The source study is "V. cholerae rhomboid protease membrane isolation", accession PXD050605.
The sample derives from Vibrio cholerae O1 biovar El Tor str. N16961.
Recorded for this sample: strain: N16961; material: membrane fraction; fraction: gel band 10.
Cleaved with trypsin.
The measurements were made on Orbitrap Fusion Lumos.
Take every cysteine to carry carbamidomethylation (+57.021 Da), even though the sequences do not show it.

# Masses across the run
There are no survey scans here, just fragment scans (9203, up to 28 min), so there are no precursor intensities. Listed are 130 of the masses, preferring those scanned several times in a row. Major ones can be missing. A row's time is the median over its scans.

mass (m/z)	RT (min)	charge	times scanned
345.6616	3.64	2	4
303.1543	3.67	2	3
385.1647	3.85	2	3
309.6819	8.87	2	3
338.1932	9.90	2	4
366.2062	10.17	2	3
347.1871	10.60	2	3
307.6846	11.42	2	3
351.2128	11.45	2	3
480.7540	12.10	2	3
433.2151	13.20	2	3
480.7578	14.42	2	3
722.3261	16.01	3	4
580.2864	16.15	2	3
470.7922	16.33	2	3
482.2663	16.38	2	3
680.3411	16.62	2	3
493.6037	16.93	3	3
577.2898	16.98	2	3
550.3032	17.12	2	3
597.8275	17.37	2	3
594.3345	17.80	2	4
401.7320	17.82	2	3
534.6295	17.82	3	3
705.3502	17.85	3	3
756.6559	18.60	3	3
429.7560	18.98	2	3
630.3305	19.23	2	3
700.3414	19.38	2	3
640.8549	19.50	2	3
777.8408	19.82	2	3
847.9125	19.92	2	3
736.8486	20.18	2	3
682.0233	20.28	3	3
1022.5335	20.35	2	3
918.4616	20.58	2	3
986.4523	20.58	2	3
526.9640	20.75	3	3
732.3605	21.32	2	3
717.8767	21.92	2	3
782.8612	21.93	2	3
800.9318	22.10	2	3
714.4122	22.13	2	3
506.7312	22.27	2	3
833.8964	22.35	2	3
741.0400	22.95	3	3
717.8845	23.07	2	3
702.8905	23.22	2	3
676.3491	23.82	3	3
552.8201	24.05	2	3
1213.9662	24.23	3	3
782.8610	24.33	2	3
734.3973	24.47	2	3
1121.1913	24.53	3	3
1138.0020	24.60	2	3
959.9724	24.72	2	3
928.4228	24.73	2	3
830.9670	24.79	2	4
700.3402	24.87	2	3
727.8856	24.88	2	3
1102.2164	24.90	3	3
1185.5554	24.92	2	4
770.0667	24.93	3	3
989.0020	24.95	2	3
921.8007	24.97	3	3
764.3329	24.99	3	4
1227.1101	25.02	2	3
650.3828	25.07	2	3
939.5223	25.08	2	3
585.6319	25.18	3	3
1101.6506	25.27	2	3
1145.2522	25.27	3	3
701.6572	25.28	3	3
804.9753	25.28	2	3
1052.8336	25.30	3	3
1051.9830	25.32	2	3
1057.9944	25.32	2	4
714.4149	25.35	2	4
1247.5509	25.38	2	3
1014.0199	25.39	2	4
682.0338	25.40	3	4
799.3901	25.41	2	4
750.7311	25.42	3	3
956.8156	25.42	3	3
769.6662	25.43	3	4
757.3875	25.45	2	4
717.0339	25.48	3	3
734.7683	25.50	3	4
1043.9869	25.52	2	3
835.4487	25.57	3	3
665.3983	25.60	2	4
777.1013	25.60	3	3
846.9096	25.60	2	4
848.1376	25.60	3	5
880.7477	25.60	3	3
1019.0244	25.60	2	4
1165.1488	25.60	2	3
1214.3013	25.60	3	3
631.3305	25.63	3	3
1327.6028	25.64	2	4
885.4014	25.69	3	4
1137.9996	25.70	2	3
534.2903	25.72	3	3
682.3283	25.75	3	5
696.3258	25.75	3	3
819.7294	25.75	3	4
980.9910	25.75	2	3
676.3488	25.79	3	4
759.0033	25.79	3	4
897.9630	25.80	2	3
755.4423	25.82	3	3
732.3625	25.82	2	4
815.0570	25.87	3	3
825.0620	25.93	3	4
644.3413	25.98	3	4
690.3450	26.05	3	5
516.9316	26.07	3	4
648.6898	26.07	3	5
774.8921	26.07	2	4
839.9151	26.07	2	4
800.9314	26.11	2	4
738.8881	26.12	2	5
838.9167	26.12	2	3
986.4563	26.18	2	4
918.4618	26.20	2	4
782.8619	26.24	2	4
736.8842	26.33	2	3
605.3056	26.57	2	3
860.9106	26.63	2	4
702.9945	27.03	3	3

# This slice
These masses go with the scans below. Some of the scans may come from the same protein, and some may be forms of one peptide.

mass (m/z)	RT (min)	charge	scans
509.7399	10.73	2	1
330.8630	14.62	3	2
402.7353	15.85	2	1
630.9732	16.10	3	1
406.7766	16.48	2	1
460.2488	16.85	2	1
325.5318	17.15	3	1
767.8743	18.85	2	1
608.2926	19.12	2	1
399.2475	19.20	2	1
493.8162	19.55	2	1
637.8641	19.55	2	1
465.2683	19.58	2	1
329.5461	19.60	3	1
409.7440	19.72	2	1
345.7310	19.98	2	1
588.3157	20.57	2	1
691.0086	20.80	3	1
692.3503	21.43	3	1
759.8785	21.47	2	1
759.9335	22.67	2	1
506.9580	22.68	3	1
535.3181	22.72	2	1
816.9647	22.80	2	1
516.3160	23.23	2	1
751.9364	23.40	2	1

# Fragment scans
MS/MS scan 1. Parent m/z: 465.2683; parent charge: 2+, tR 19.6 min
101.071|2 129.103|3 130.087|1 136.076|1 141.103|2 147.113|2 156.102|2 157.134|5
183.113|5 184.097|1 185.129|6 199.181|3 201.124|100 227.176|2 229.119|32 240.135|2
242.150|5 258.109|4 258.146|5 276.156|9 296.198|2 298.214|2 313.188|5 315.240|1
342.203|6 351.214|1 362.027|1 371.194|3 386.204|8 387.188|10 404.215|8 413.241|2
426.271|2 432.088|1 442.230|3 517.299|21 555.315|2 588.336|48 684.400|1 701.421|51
Assignments:
147.113  y1 +K
276.156  y2 +E
404.215  y3 +Q
517.299  y4 +L
588.336  y5 +A
701.421  y6 +L
351.214  y6^2
229.119  b2 +DL
342.203  b3 +L
413.241  b4 +A
129.103  y1-18
130.087  y1-17
258.146  y2-18
386.204  y3-18
387.188  y3-17
684.400  y6-17
201.124  a2
157.134  int. LA-28
185.129  int. LA
199.181  int. LL-28
227.176  int. LL
242.150  int. LQ
258.109  int. QE
298.214  int. LLA
313.188  int. ALQ
371.194  int. LQE
426.271  int. LALQ
442.230  int. ALQE
101.071  imm Q
Peptide call: DLLALQEK [high]
Protein: Chromosomal replication initiator protein DnaA (dnaA, Q9KVX6)

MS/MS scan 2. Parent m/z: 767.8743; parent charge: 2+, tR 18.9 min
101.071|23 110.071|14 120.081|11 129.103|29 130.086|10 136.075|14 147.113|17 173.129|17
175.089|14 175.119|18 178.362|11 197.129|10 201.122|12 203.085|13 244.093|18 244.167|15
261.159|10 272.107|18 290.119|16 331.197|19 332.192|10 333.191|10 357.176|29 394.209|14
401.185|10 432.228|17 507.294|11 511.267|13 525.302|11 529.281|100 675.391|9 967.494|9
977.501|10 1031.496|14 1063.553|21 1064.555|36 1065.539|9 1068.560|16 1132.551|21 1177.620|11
Assignments:
147.113  y1 +K
432.228  y4 +PGM
529.281  y5 +P
1031.496  y10
1132.551  y11 +T
203.085  b2 +MA
290.119  b3 +S
129.103  y1-18
130.086  y1-17
1068.560  y11-64
272.107  b3-18
175.089  a2
101.071  imm Q
Peptide call: MASITGGM[+15.9949]QLPPGMK [high]
Protein: Nucleoid-associated protein VC_1055 (VC_1055, Q9KT50)

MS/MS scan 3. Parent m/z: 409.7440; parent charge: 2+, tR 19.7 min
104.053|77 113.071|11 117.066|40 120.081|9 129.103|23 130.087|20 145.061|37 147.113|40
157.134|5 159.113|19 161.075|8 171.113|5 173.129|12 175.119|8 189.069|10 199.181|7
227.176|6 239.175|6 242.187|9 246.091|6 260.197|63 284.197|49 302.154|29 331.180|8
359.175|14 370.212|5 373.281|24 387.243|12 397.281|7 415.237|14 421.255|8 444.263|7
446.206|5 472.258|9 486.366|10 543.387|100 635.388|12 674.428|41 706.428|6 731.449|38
Assignments:
147.113  y1 +K
260.197  y2 +L
373.281  y3 +I
486.366  y4 +L
543.387  y5 +G
674.428  y6 +M
731.449  y7 +G
145.061  b2 +SG
446.206  b5 +MGL
129.103  y1-18
130.087  y1-17
242.187  y2-18
117.066  a2
161.075  int. GM-28
171.113  int. GL
189.069  int. GM
199.181  int. LI-28
227.176  int. LI
246.091  int. GMG
284.197  int. GLI
302.154  int. MGL
359.175  int. GMGL
397.281  int. GLIL
415.237  int. MGLI
104.053  imm M
Peptide call: SGMGLILK [high]
Protein: ParA family protein (VC_2061, Q9KQD9)

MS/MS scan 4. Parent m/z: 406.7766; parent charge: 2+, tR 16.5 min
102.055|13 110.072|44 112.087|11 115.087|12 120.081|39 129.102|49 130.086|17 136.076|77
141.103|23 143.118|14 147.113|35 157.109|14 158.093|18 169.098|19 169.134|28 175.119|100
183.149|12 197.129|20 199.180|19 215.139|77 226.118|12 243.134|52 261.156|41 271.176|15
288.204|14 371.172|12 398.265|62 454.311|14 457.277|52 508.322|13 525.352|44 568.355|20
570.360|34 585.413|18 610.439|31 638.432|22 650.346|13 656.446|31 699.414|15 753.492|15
Assignments:
175.119  y1 +R
288.204  y2 +L
585.413  y5 +LLA
656.446  y6 +A
454.311  b4
525.352  b5 +A
638.432  b6 +L
157.109  y1-18
158.093  y1-17
271.176  y2-17
508.322  b5-17
610.439  a6
398.265  prec-17^2
112.087  imm R-17
Peptide call: RALLALR [high]
Protein: ParA family protein (VC_2061, Q9KQD9)

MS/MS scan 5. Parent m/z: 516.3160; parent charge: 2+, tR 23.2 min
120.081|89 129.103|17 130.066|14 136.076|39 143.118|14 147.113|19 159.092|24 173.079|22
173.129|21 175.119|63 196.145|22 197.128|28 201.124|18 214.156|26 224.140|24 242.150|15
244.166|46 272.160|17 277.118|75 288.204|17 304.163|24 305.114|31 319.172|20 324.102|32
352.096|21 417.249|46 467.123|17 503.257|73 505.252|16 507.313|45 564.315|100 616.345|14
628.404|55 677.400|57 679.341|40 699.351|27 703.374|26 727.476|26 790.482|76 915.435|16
Assignments:
175.119  y1 +R
304.163  y2 +E
417.249  y3 +L
564.315  y4 +F
677.400  y5 +L
790.482  y6 +L
242.150  b2 +QL
224.140  b2-18
214.156  a2
507.313  prec-18^2
120.081  imm F
Peptide call: QLLLFLER [high]
Protein: ParA family protein (VC_2061, Q9KQD9)
Likely interfering peptide: FHATELFSLGAEAR/3 at m/z 516.93, with y5 503.257, y6 616.345, b6 699.351, y7 703.374

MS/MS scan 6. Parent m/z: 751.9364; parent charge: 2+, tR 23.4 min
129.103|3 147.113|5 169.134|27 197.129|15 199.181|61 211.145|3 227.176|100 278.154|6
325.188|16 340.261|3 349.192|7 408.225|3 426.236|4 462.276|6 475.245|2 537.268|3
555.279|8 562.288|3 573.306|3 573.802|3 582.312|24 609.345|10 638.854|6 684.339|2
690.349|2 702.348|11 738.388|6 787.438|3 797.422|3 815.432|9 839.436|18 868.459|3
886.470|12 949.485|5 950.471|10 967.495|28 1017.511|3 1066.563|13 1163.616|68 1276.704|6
Assignments:
147.113  y1 +K
278.154  y2 +M
349.192  y3 +A
462.276  y4 +L
609.345  y5 +F
738.388  y6 +E
839.436  y7 +T
967.495  y8 +Q
1066.563  y9 +V
1163.616  y10 +P
582.312  y10^2
1276.704  y11 +I
638.854  y11^2
227.176  b2 +IL
340.261  b3 +I
129.103  y1-18
949.485  y8-18
950.471  y8-17
475.245  y8-18^2
573.306  y10-18^2
573.802  y10-17^2
199.181  a2
169.134  int. PV-28
197.129  int. PV
211.145  int. IP
325.188  int. PVQ
426.236  int. PVQT
555.279  int. PVQTE
702.348  int. PVQTEF
Peptide call: ILIPVQTEFLAMK [high]
Protein: ParA family protein (VC_2061, Q9KQD9)

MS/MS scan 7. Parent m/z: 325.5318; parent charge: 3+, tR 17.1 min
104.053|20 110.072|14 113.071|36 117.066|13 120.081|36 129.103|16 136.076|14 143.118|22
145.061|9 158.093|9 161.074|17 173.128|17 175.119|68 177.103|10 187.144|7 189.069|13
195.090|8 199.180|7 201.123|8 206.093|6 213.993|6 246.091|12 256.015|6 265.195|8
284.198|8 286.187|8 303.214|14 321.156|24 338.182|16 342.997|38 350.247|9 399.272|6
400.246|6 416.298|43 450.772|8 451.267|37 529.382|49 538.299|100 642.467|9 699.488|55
Against scan 3, the neutral mass is about 156.10 Da heavier. Shared peaks include scan 3's b2. Moved by the same mass: scan 3's y1 to 303.214 (y2 here), y2 to 416.298 (y3 here), y3 to 529.382 (y4 here), y4 to 642.467 (y5 here), y5 to 699.488 (y6 here).
Assignments:
175.119  y1 +R
303.214  y2 +K
416.298  y3 +L
529.382  y4 +I
265.195  y4^2
642.467  y5 +L
699.488  y6 +G
350.247  y6^2
145.061  b2 +SG
158.093  y1-17
286.187  y2-17
399.272  y3-17
117.066  a2
246.091  int. GMG
284.198  int. GLI
104.053  imm M
Peptide call: SGMGLILKR [high]
Protein: ParA family protein (VC_2061, Q9KQD9)

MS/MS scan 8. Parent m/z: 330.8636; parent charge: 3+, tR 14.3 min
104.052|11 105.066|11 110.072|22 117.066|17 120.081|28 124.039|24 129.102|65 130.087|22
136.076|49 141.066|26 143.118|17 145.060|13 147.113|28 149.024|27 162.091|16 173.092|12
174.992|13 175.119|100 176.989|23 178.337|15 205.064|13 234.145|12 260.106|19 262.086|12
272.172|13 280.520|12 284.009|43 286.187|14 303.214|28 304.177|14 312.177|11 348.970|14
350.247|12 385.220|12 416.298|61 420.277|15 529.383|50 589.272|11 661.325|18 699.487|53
Relative to scan 7, this peptide measures about 16.00 Da heavier. Shared peaks include scan 7's b2, y1, y2, y3, y4, y6 and y6^2.
Assignments:
175.119  y1 +R
303.214  y2 +K
416.298  y3 +L
529.383  y4 +I
699.487  y6 +GL
350.247  y6^2
145.060  b2 +SG
286.187  y2-17
117.066  a2
262.086  int. GM[+15.9949]G
104.052  imm M
Peptide call: SGM[+15.9949]GLILKR [high]
Protein: ParA family protein (VC_2061, Q9KQD9)

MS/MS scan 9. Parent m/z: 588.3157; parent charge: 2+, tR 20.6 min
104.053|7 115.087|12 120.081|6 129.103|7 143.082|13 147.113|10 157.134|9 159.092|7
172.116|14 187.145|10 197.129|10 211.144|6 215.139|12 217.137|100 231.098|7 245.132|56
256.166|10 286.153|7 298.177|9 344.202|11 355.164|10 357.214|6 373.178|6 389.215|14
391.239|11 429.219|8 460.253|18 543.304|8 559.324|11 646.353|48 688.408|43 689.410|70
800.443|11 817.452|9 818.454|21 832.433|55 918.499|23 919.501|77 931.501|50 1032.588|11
Assignments:
147.113  y1 +K
389.215  y3 +NQ
460.253  y4 +A
559.324  y5 +V
646.353  y6 +S
832.433  y7 +W
931.501  y8 +V
245.132  b2 +MI
344.202  b3 +V
129.103  y1-18
217.137  a2
104.053  imm M
159.092  imm W
Peptide call: MIVWSVANQK [high]
Protein: ParA family protein (VC_2061, Q9KQD9)
Likely interfering peptide: AAITEPSIMLK/2 at m/z 587.33, with b2 143.082, b3 256.166, b4 357.214, y3 391.239, y6 688.408, y7 817.452, y8 918.499

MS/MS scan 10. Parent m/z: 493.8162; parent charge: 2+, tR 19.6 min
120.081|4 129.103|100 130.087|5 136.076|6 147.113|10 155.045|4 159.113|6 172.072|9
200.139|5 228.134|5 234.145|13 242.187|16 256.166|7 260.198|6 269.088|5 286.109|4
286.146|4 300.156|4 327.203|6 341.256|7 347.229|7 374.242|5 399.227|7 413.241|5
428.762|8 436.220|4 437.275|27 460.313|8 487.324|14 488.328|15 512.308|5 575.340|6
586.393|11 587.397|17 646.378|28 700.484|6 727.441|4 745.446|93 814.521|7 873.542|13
Assignments:
147.113  y1 +K
234.145  y2 +S
347.229  y3 +L
460.313  y4 +L
575.340  y5 +D
646.378  y6 +A
745.446  y7 +V
873.542  y8 +K
437.275  y8^2
242.187  b2 +IK
341.256  b3 +V
129.103  y1-18
130.087  y1-17
727.441  y7-18
428.762  y8-17^2
300.156  int. ADL
399.227  int. VADL
413.241  int. ADLL
Peptide call: IKVADLLSK [high]
Protein: Chromosomal replication initiator protein DnaA (dnaA, Q9KVX6)

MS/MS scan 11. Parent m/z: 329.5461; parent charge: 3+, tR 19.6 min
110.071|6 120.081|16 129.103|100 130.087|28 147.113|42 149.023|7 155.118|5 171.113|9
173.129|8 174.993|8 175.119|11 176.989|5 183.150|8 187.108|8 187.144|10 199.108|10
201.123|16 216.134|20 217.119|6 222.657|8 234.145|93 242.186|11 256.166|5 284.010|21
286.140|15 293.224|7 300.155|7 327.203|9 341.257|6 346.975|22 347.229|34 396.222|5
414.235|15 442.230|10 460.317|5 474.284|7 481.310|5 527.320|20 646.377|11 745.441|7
The same neutral mass as scan 10, at another charge and at about the same time. The peaks in common include scan 10's b2, b3, y1, y2, y3, y4, y6 and y7.
Assignments:
147.113  y1 +K
234.145  y2 +S
347.229  y3 +L
460.317  y4 +L
646.377  y6 +AD
745.441  y7 +V
242.186  b2 +IK
341.257  b3 +V
527.320  b5 +AD
129.103  y1-18
130.087  y1-17
216.134  y2-18
217.119  y2-17
171.113  int. VA
173.129  int. LS-28
201.123  int. LS
286.140  int. VAD
300.155  int. ADL
414.235  int. KVAD
Peptide call: IKVADLLSK [high]
Protein: Chromosomal replication initiator protein DnaA (dnaA, Q9KVX6)

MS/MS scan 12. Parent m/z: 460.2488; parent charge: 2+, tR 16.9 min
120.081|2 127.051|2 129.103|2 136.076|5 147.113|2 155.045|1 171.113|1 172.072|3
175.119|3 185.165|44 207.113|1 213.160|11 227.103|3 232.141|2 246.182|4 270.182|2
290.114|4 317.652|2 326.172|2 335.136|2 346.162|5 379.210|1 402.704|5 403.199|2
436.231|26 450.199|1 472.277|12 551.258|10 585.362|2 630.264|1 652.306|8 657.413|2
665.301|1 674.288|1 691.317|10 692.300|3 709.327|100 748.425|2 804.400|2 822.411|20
Assignments:
147.113  y1 +K
246.182  y2 +V
472.277  y4 +PE
585.362  y5 +L
748.425  y6 +Y
172.072  b2 +GN
335.136  b3 +Y
129.103  y1-18
155.045  b2-17
136.076  imm Y
Peptide call: GNYLPEVK [fairly high]
Protein: Maltose operon periplasmic protein, putative (VC_A1027, Q9KKS3)
Likely interfering peptide: VLGTDGFGR/2 at m/z 461.24, with y1 175.119, b2 213.160, y2 232.141, b3 270.182, y3 379.210, y4 436.231, y5 551.258, y6 652.306, y7 709.327, y8 822.411

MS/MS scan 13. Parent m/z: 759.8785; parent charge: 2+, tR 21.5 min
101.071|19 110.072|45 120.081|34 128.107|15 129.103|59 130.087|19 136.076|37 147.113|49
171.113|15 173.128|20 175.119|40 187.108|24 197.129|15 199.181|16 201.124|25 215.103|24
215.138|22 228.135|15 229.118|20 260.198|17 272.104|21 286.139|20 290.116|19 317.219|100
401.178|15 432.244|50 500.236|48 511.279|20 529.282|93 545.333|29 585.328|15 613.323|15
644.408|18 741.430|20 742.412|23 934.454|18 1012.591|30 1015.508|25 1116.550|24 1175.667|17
Compared with scan 2, the neutral mass is about 15.99 Da lighter. Recurring here: scan 2's b3, y1 and y5. Moved by the same mass: scan 2's y10 to 1015.508, y11 to 1116.550.
Assignments:
147.113  y1 +K
529.282  y5
1015.508  y10
1116.550  y11 +T
290.116  b3 +MAS
129.103  y1-18
130.087  y1-17
272.104  b3-18
101.071  imm Q
Peptide call: MASITGGMQLPPGMK [fairly high]
Protein: Nucleoid-associated protein VC_1055 (VC_1055, Q9KT50)

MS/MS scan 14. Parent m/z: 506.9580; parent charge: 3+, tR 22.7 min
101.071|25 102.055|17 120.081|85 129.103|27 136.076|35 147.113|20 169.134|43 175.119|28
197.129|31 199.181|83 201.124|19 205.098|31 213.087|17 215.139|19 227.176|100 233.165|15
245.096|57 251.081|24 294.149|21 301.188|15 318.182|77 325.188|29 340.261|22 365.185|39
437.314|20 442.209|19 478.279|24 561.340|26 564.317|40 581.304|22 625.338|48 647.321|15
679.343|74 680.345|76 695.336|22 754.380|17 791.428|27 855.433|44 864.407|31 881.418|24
Against scan 6, the neutral mass is about 15.99 Da heavier. Recurring here: that scan's b2, b3 and y1. Shifted by that mass: scan 6's y2 to 294.149, y3 to 365.185, y5 to 625.338, y6 to 754.380, y7 to 855.433.
Assignments:
147.113  y1 +K
294.149  y2 +M[+15.9949]
365.185  y3 +A
625.338  y5 +FL
754.380  y6 +E
855.433  y7 +T
227.176  b2 +IL
340.261  b3 +I
437.314  b4 +P
129.103  y1-18
301.188  y3-64
561.340  y5-64
791.428  y7-64
581.304  y10-18^2
199.181  a2
325.188  int. PVQ
101.071  imm Q
102.055  imm E
120.081  imm F
Peptide call: ILIPVQTEFLAM[+15.9949]K [high]
Protein: ParA family protein (VC_2061, Q9KQD9)

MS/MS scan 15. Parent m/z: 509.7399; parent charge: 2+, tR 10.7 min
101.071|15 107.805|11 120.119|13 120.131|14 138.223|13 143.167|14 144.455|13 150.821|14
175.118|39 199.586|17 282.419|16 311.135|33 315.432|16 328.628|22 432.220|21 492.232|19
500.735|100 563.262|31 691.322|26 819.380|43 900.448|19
Assignments:
175.118  y1 +R
432.220  y3 +QE
563.262  y4 +M
691.322  y5 +Q
819.380  y6 +Q
311.135  b3-17
101.071  a1
500.735  prec-18^2
Peptide call: QAQQMQER [high]
Protein: Nucleoid-associated protein VC_1055 (VC_1055, Q9KT50)

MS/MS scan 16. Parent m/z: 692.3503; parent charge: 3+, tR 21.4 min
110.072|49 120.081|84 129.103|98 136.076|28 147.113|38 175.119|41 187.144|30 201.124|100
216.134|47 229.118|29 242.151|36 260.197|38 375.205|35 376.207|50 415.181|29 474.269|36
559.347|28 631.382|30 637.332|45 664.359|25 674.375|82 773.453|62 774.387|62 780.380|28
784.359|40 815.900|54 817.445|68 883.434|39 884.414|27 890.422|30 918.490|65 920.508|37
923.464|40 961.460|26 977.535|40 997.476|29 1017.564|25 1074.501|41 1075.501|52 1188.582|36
Assignments:
147.113  y1 +K
631.382  y7
817.445  y9 +GE
918.490  y10 +T
1017.564  y11 +V
242.151  b2 +LQ
129.103  y1-18
Peptide call: LQEEIANMEVTGESGAGLVK [fairly high]
Protein: Nucleoid-associated protein VC_1055 (VC_1055, Q9KT50)
Likely interfering peptide: ITDHPGYVNTGFVDAEVLK/3 at m/z 692.35, with y2 260.197, y5 559.347, y6 674.375, b8 883.434, y8 920.508, y9 977.535, b9 997.476

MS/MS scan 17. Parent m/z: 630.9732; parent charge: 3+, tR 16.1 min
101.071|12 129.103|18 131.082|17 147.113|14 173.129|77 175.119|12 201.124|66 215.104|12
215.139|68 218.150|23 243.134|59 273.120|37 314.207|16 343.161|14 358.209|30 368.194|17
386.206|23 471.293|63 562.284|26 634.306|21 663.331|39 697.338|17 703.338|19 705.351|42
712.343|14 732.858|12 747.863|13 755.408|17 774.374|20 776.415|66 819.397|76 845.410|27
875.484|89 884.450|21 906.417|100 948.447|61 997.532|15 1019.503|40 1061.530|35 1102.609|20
Assignments: no ion series assigned
Peptide call: unassigned
Part of the spectrum fits: SAGGIVLTGSAAEK/2 at m/z 630.84, with y1 147.113, b4 273.120, b5 386.206, y6 562.284, y7 663.331, y8 776.415, y9 875.484, y12 1102.609

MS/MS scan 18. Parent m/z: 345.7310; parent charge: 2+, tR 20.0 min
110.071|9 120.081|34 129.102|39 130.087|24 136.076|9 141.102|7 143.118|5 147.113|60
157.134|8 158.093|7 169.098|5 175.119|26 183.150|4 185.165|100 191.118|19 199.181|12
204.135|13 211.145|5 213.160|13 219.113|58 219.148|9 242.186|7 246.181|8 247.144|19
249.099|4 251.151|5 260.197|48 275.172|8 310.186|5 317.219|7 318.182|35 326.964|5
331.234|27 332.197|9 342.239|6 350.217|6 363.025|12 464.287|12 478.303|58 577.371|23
Assignments: no ion series assigned
Peptide call: no reliable match

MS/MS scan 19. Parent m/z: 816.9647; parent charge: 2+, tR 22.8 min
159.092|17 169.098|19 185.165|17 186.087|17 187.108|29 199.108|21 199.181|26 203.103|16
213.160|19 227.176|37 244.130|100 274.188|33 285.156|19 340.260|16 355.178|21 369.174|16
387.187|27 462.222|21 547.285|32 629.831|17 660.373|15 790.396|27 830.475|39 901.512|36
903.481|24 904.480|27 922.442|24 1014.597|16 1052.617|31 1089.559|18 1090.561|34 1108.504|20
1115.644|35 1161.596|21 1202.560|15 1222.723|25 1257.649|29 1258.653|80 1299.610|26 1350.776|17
Assignments:
547.285  y5
660.373  y6 +L
830.475  y8 +GL
901.512  y9 +A
1014.597  y10 +L
1115.644  y11 +T
203.103  b2 +TT
187.108  y2-17
387.187  b4-18
Peptide call: TTTTITLAGLLSQQGK [fairly high]
Protein: ParA family protein (VC_2061, Q9KQD9)

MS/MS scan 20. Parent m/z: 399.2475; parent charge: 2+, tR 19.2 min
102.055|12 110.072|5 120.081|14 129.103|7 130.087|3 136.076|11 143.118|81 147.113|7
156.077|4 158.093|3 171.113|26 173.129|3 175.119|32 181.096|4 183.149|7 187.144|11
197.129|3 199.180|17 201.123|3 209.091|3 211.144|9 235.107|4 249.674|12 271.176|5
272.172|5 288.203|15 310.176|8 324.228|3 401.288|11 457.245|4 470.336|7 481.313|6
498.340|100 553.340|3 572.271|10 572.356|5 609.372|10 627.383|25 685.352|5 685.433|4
Assignments:
175.119  y1 +R
288.203  y2 +L
401.288  y3 +L
498.340  y4 +P
249.674  y4^2
627.383  y5 +E
171.113  b2 +GL
158.093  y1-17
271.176  y2-17
481.313  y4-17
609.372  y5-18
143.118  a2
183.149  int. PL-28
211.144  int. PL
324.228  int. PLL
102.055  imm E
Peptide call: GLEPLLR [fairly high]; else GLEPLIR [very low]
The I/L forms fit the peaks equally well.
Protein: YicC family protein (VC_0209, Q9KVD7)

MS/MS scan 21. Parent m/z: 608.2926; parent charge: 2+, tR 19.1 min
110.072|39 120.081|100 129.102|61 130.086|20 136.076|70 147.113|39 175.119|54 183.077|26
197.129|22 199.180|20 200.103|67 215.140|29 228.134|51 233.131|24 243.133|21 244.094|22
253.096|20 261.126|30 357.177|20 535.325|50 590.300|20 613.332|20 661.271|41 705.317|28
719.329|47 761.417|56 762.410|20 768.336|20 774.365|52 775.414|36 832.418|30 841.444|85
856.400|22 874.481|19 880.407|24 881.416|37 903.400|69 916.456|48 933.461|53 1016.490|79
Assignments:
175.119  y1 +R
661.271  y4 +YYC
774.365  y5 +I
903.400  y6 +E
1016.490  y7 +I
200.103  b2 +AQ
183.077  b2-17
136.076  imm Y
Peptide call: AQIEIYYCR [high]
Protein: Selenoprotein W-related protein (VC_0982, Q9KTC1)

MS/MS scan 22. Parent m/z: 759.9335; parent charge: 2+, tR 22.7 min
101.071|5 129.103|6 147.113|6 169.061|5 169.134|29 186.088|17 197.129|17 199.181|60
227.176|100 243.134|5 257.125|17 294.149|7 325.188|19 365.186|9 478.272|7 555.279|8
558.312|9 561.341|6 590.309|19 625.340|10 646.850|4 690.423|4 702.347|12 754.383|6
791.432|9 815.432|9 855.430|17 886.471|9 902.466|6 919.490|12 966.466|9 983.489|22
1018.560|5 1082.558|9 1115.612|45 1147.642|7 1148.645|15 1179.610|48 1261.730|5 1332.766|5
Same neutral mass as scan 14, in a different charge state and at about the same time. The peaks in common include that scan's b2, y1, y2, y3, y5, y6 and y7.
Assignments:
147.113  y1 +K
294.149  y2 +M[+15.9949]
365.186  y3 +A
478.272  y4 +L
625.340  y5 +F
754.383  y6 +E
855.430  y7 +T
983.489  y8 +Q
1082.558  y9 +V
1179.610  y10 +P
590.309  y10^2
646.850  y11^2 +I
227.176  b2 +IL
129.103  y1-18
561.341  y5-64
791.432  y7-64
919.490  y8-64
966.466  y8-17
1018.560  y9-64
1115.612  y10-64
558.312  y10-64^2
199.181  a2
169.134  int. PV-28
197.129  int. PV
325.188  int. PVQ
555.279  int. PVQTE
702.347  int. PVQTEF
101.071  imm Q
Peptide call: ILIPVQTEFLAM[+15.9949]K [high]
Protein: ParA family protein (VC_2061, Q9KQD9)

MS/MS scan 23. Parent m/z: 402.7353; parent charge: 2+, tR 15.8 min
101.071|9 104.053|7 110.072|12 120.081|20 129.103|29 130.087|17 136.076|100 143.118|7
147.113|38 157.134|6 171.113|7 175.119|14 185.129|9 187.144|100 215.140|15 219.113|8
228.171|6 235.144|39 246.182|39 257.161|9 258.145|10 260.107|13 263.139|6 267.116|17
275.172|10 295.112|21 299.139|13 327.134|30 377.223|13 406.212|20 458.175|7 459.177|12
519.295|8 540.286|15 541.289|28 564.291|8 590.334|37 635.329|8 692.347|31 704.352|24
Assignments:
147.113  y1 +K
275.172  y2 +Q
406.212  y3 +M
519.295  y4 +I
590.334  y5 +A
215.140  b2 +TL
129.103  y1-18
130.087  y1-17
257.161  y2-18
258.145  y2-17
187.144  a2
101.071  imm Q
104.053  imm M
Peptide call: TLAIMQK [high]
Protein: ParA family protein (VC_2061, Q9KQD9)

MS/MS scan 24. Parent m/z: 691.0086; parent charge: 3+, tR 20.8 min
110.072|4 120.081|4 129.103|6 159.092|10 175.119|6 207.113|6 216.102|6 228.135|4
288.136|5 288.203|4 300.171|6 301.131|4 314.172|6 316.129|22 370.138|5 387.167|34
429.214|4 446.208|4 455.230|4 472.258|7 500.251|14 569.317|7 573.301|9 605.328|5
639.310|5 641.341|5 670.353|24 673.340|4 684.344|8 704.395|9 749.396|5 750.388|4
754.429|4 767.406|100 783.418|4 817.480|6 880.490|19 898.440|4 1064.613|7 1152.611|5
Assignments: no ion series assigned
Peptide call: no reliable match
Part of the spectrum fits: WEAILPPPNGTGK/2 at m/z 690.37, with b2 316.129, b3 387.167, b4 500.251, y6 573.301, y7 670.353, y8 767.406, y9 880.490, y11 1064.613

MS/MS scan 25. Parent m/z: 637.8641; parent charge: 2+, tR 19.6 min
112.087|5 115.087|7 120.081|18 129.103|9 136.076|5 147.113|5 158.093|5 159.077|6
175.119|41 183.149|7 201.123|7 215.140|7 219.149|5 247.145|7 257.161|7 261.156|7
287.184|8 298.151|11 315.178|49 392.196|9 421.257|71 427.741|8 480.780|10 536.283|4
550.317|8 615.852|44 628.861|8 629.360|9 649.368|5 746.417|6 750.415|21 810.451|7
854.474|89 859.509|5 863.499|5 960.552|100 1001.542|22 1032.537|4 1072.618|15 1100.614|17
Assignments:
175.119  y1 +R
421.257  y3 +FV
536.283  y4 +D
649.368  y5 +I
750.415  y6 +T
863.499  y7 +I
960.552  y8 +P
480.780  y8^2
159.077  b2 +TG
315.178  b3 +R
854.474  b8
427.741  b8^2
1001.542  b9 +F
1100.614  b10 +V
158.093  y1-17
257.161  y2-17
550.317  y9-17^2
298.151  b3-17
287.184  a3
1072.618  a10
628.861  prec-18^2
215.140  int. IT
219.149  int. FV-28
247.145  int. FV
112.087  imm R-17
120.081  imm F
629.360  prec-18^2 iso1
Peptide call: TGRPITIDFVR [high]
Protein: Chromosomal replication initiator protein DnaA (dnaA, Q9KVX6)

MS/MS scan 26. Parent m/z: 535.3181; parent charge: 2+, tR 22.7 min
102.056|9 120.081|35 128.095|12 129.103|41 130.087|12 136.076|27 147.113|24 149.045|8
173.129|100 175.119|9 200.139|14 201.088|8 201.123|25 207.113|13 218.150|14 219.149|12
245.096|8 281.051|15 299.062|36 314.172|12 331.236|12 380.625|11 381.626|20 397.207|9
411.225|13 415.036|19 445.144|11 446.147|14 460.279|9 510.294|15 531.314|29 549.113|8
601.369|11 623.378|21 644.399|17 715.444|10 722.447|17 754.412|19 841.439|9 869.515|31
Assignments:
147.113  y1 +K
411.225  y3 +YT
510.294  y4 +V
623.378  y5 +L
722.447  y6 +V
869.515  y7 +F
201.123  b2 +SL
129.103  y1-18
130.087  y1-17
173.129  a2
120.081  imm F
136.076  imm Y
Peptide call: SLFVLVYTK [high]
Protein: Maltose operon periplasmic protein, putative (VC_A1027, Q9KKS3)

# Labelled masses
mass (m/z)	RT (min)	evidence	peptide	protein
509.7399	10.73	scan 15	QAQQMQER	VC_1055
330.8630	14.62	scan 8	SGM[+15.9949]GLILKR	ParA family protein (Q9KQD9)
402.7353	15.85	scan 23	TLAIMQK	ParA family protein (Q9KQD9)
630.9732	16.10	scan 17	unknown	-
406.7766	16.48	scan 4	RALLALR	ParA family protein (Q9KQD9)
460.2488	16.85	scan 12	GNYLPEVK	Maltose operon periplasmic protein, putative (Q9KKS3)
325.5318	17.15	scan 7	SGMGLILKR	ParA family protein (Q9KQD9)
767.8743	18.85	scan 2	MASITGGM[+15.9949]QLPPGMK	VC_1055
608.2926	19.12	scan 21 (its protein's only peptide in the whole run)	AQIEIYYCR	Selenoprotein W-related protein (Q9KTC1) (rests on one peptide)
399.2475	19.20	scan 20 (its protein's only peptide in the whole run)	GLEPLLR	YicC family protein (Q9KVD7) (rests on one peptide)
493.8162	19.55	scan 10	IKVADLLSK	dnaA
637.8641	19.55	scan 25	TGRPITIDFVR	dnaA
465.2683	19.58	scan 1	DLLALQEK	dnaA
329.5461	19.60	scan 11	IKVADLLSK	dnaA
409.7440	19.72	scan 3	SGMGLILK	ParA family protein (Q9KQD9)
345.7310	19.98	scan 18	unknown	-
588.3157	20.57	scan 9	MIVWSVANQK	ParA family protein (Q9KQD9)
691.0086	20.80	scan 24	unknown	-
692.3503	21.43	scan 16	LQEEIANMEVTGESGAGLVK	VC_1055
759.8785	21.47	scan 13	MASITGGMQLPPGMK	VC_1055
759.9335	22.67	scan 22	ILIPVQTEFLAM[+15.9949]K	ParA family protein (Q9KQD9)
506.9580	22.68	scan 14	ILIPVQTEFLAM[+15.9949]K	ParA family protein (Q9KQD9)
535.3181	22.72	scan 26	SLFVLVYTK	Maltose operon periplasmic protein, putative (Q9KKS3)
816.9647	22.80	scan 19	TTTTITLAGLLSQQGK	ParA family protein (Q9KQD9)
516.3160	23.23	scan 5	QLLLFLER	ParA family protein (Q9KQD9)
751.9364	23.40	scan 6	ILIPVQTEFLAMK	ParA family protein (Q9KQD9)

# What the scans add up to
- Scans 1, 10, 11 and 25: 3 peptides of Chromosomal replication initiator protein DnaA (dnaA, Q9KVX6). These scans cover residues 350-360, 365-372 and 389-397 of its 467 residues.
- Scans 2, 13, 15 and 16: 3 peptides of Nucleoid-associated protein VC_1055 (VC_1055, Q9KT50). These scans cover residues 13-20, 24-43 and 92-106 of its 109 residues.
- Scans 3, 4, 5, 6, 7, 8, 9, 14, 19, 22 and 23: 8 peptides of ParA family protein (VC_2061, Q9KQD9). These scans cover residues 1-10, 16-31, 105-119, 147-159, 167-173 and 246-253 of its 258 residues.
- Scans 12 and 26: 2 peptides of Maltose operon periplasmic protein, putative (VC_A1027, Q9KKS3). These scans cover residues 145-153 and 175-182 of its 278 residues.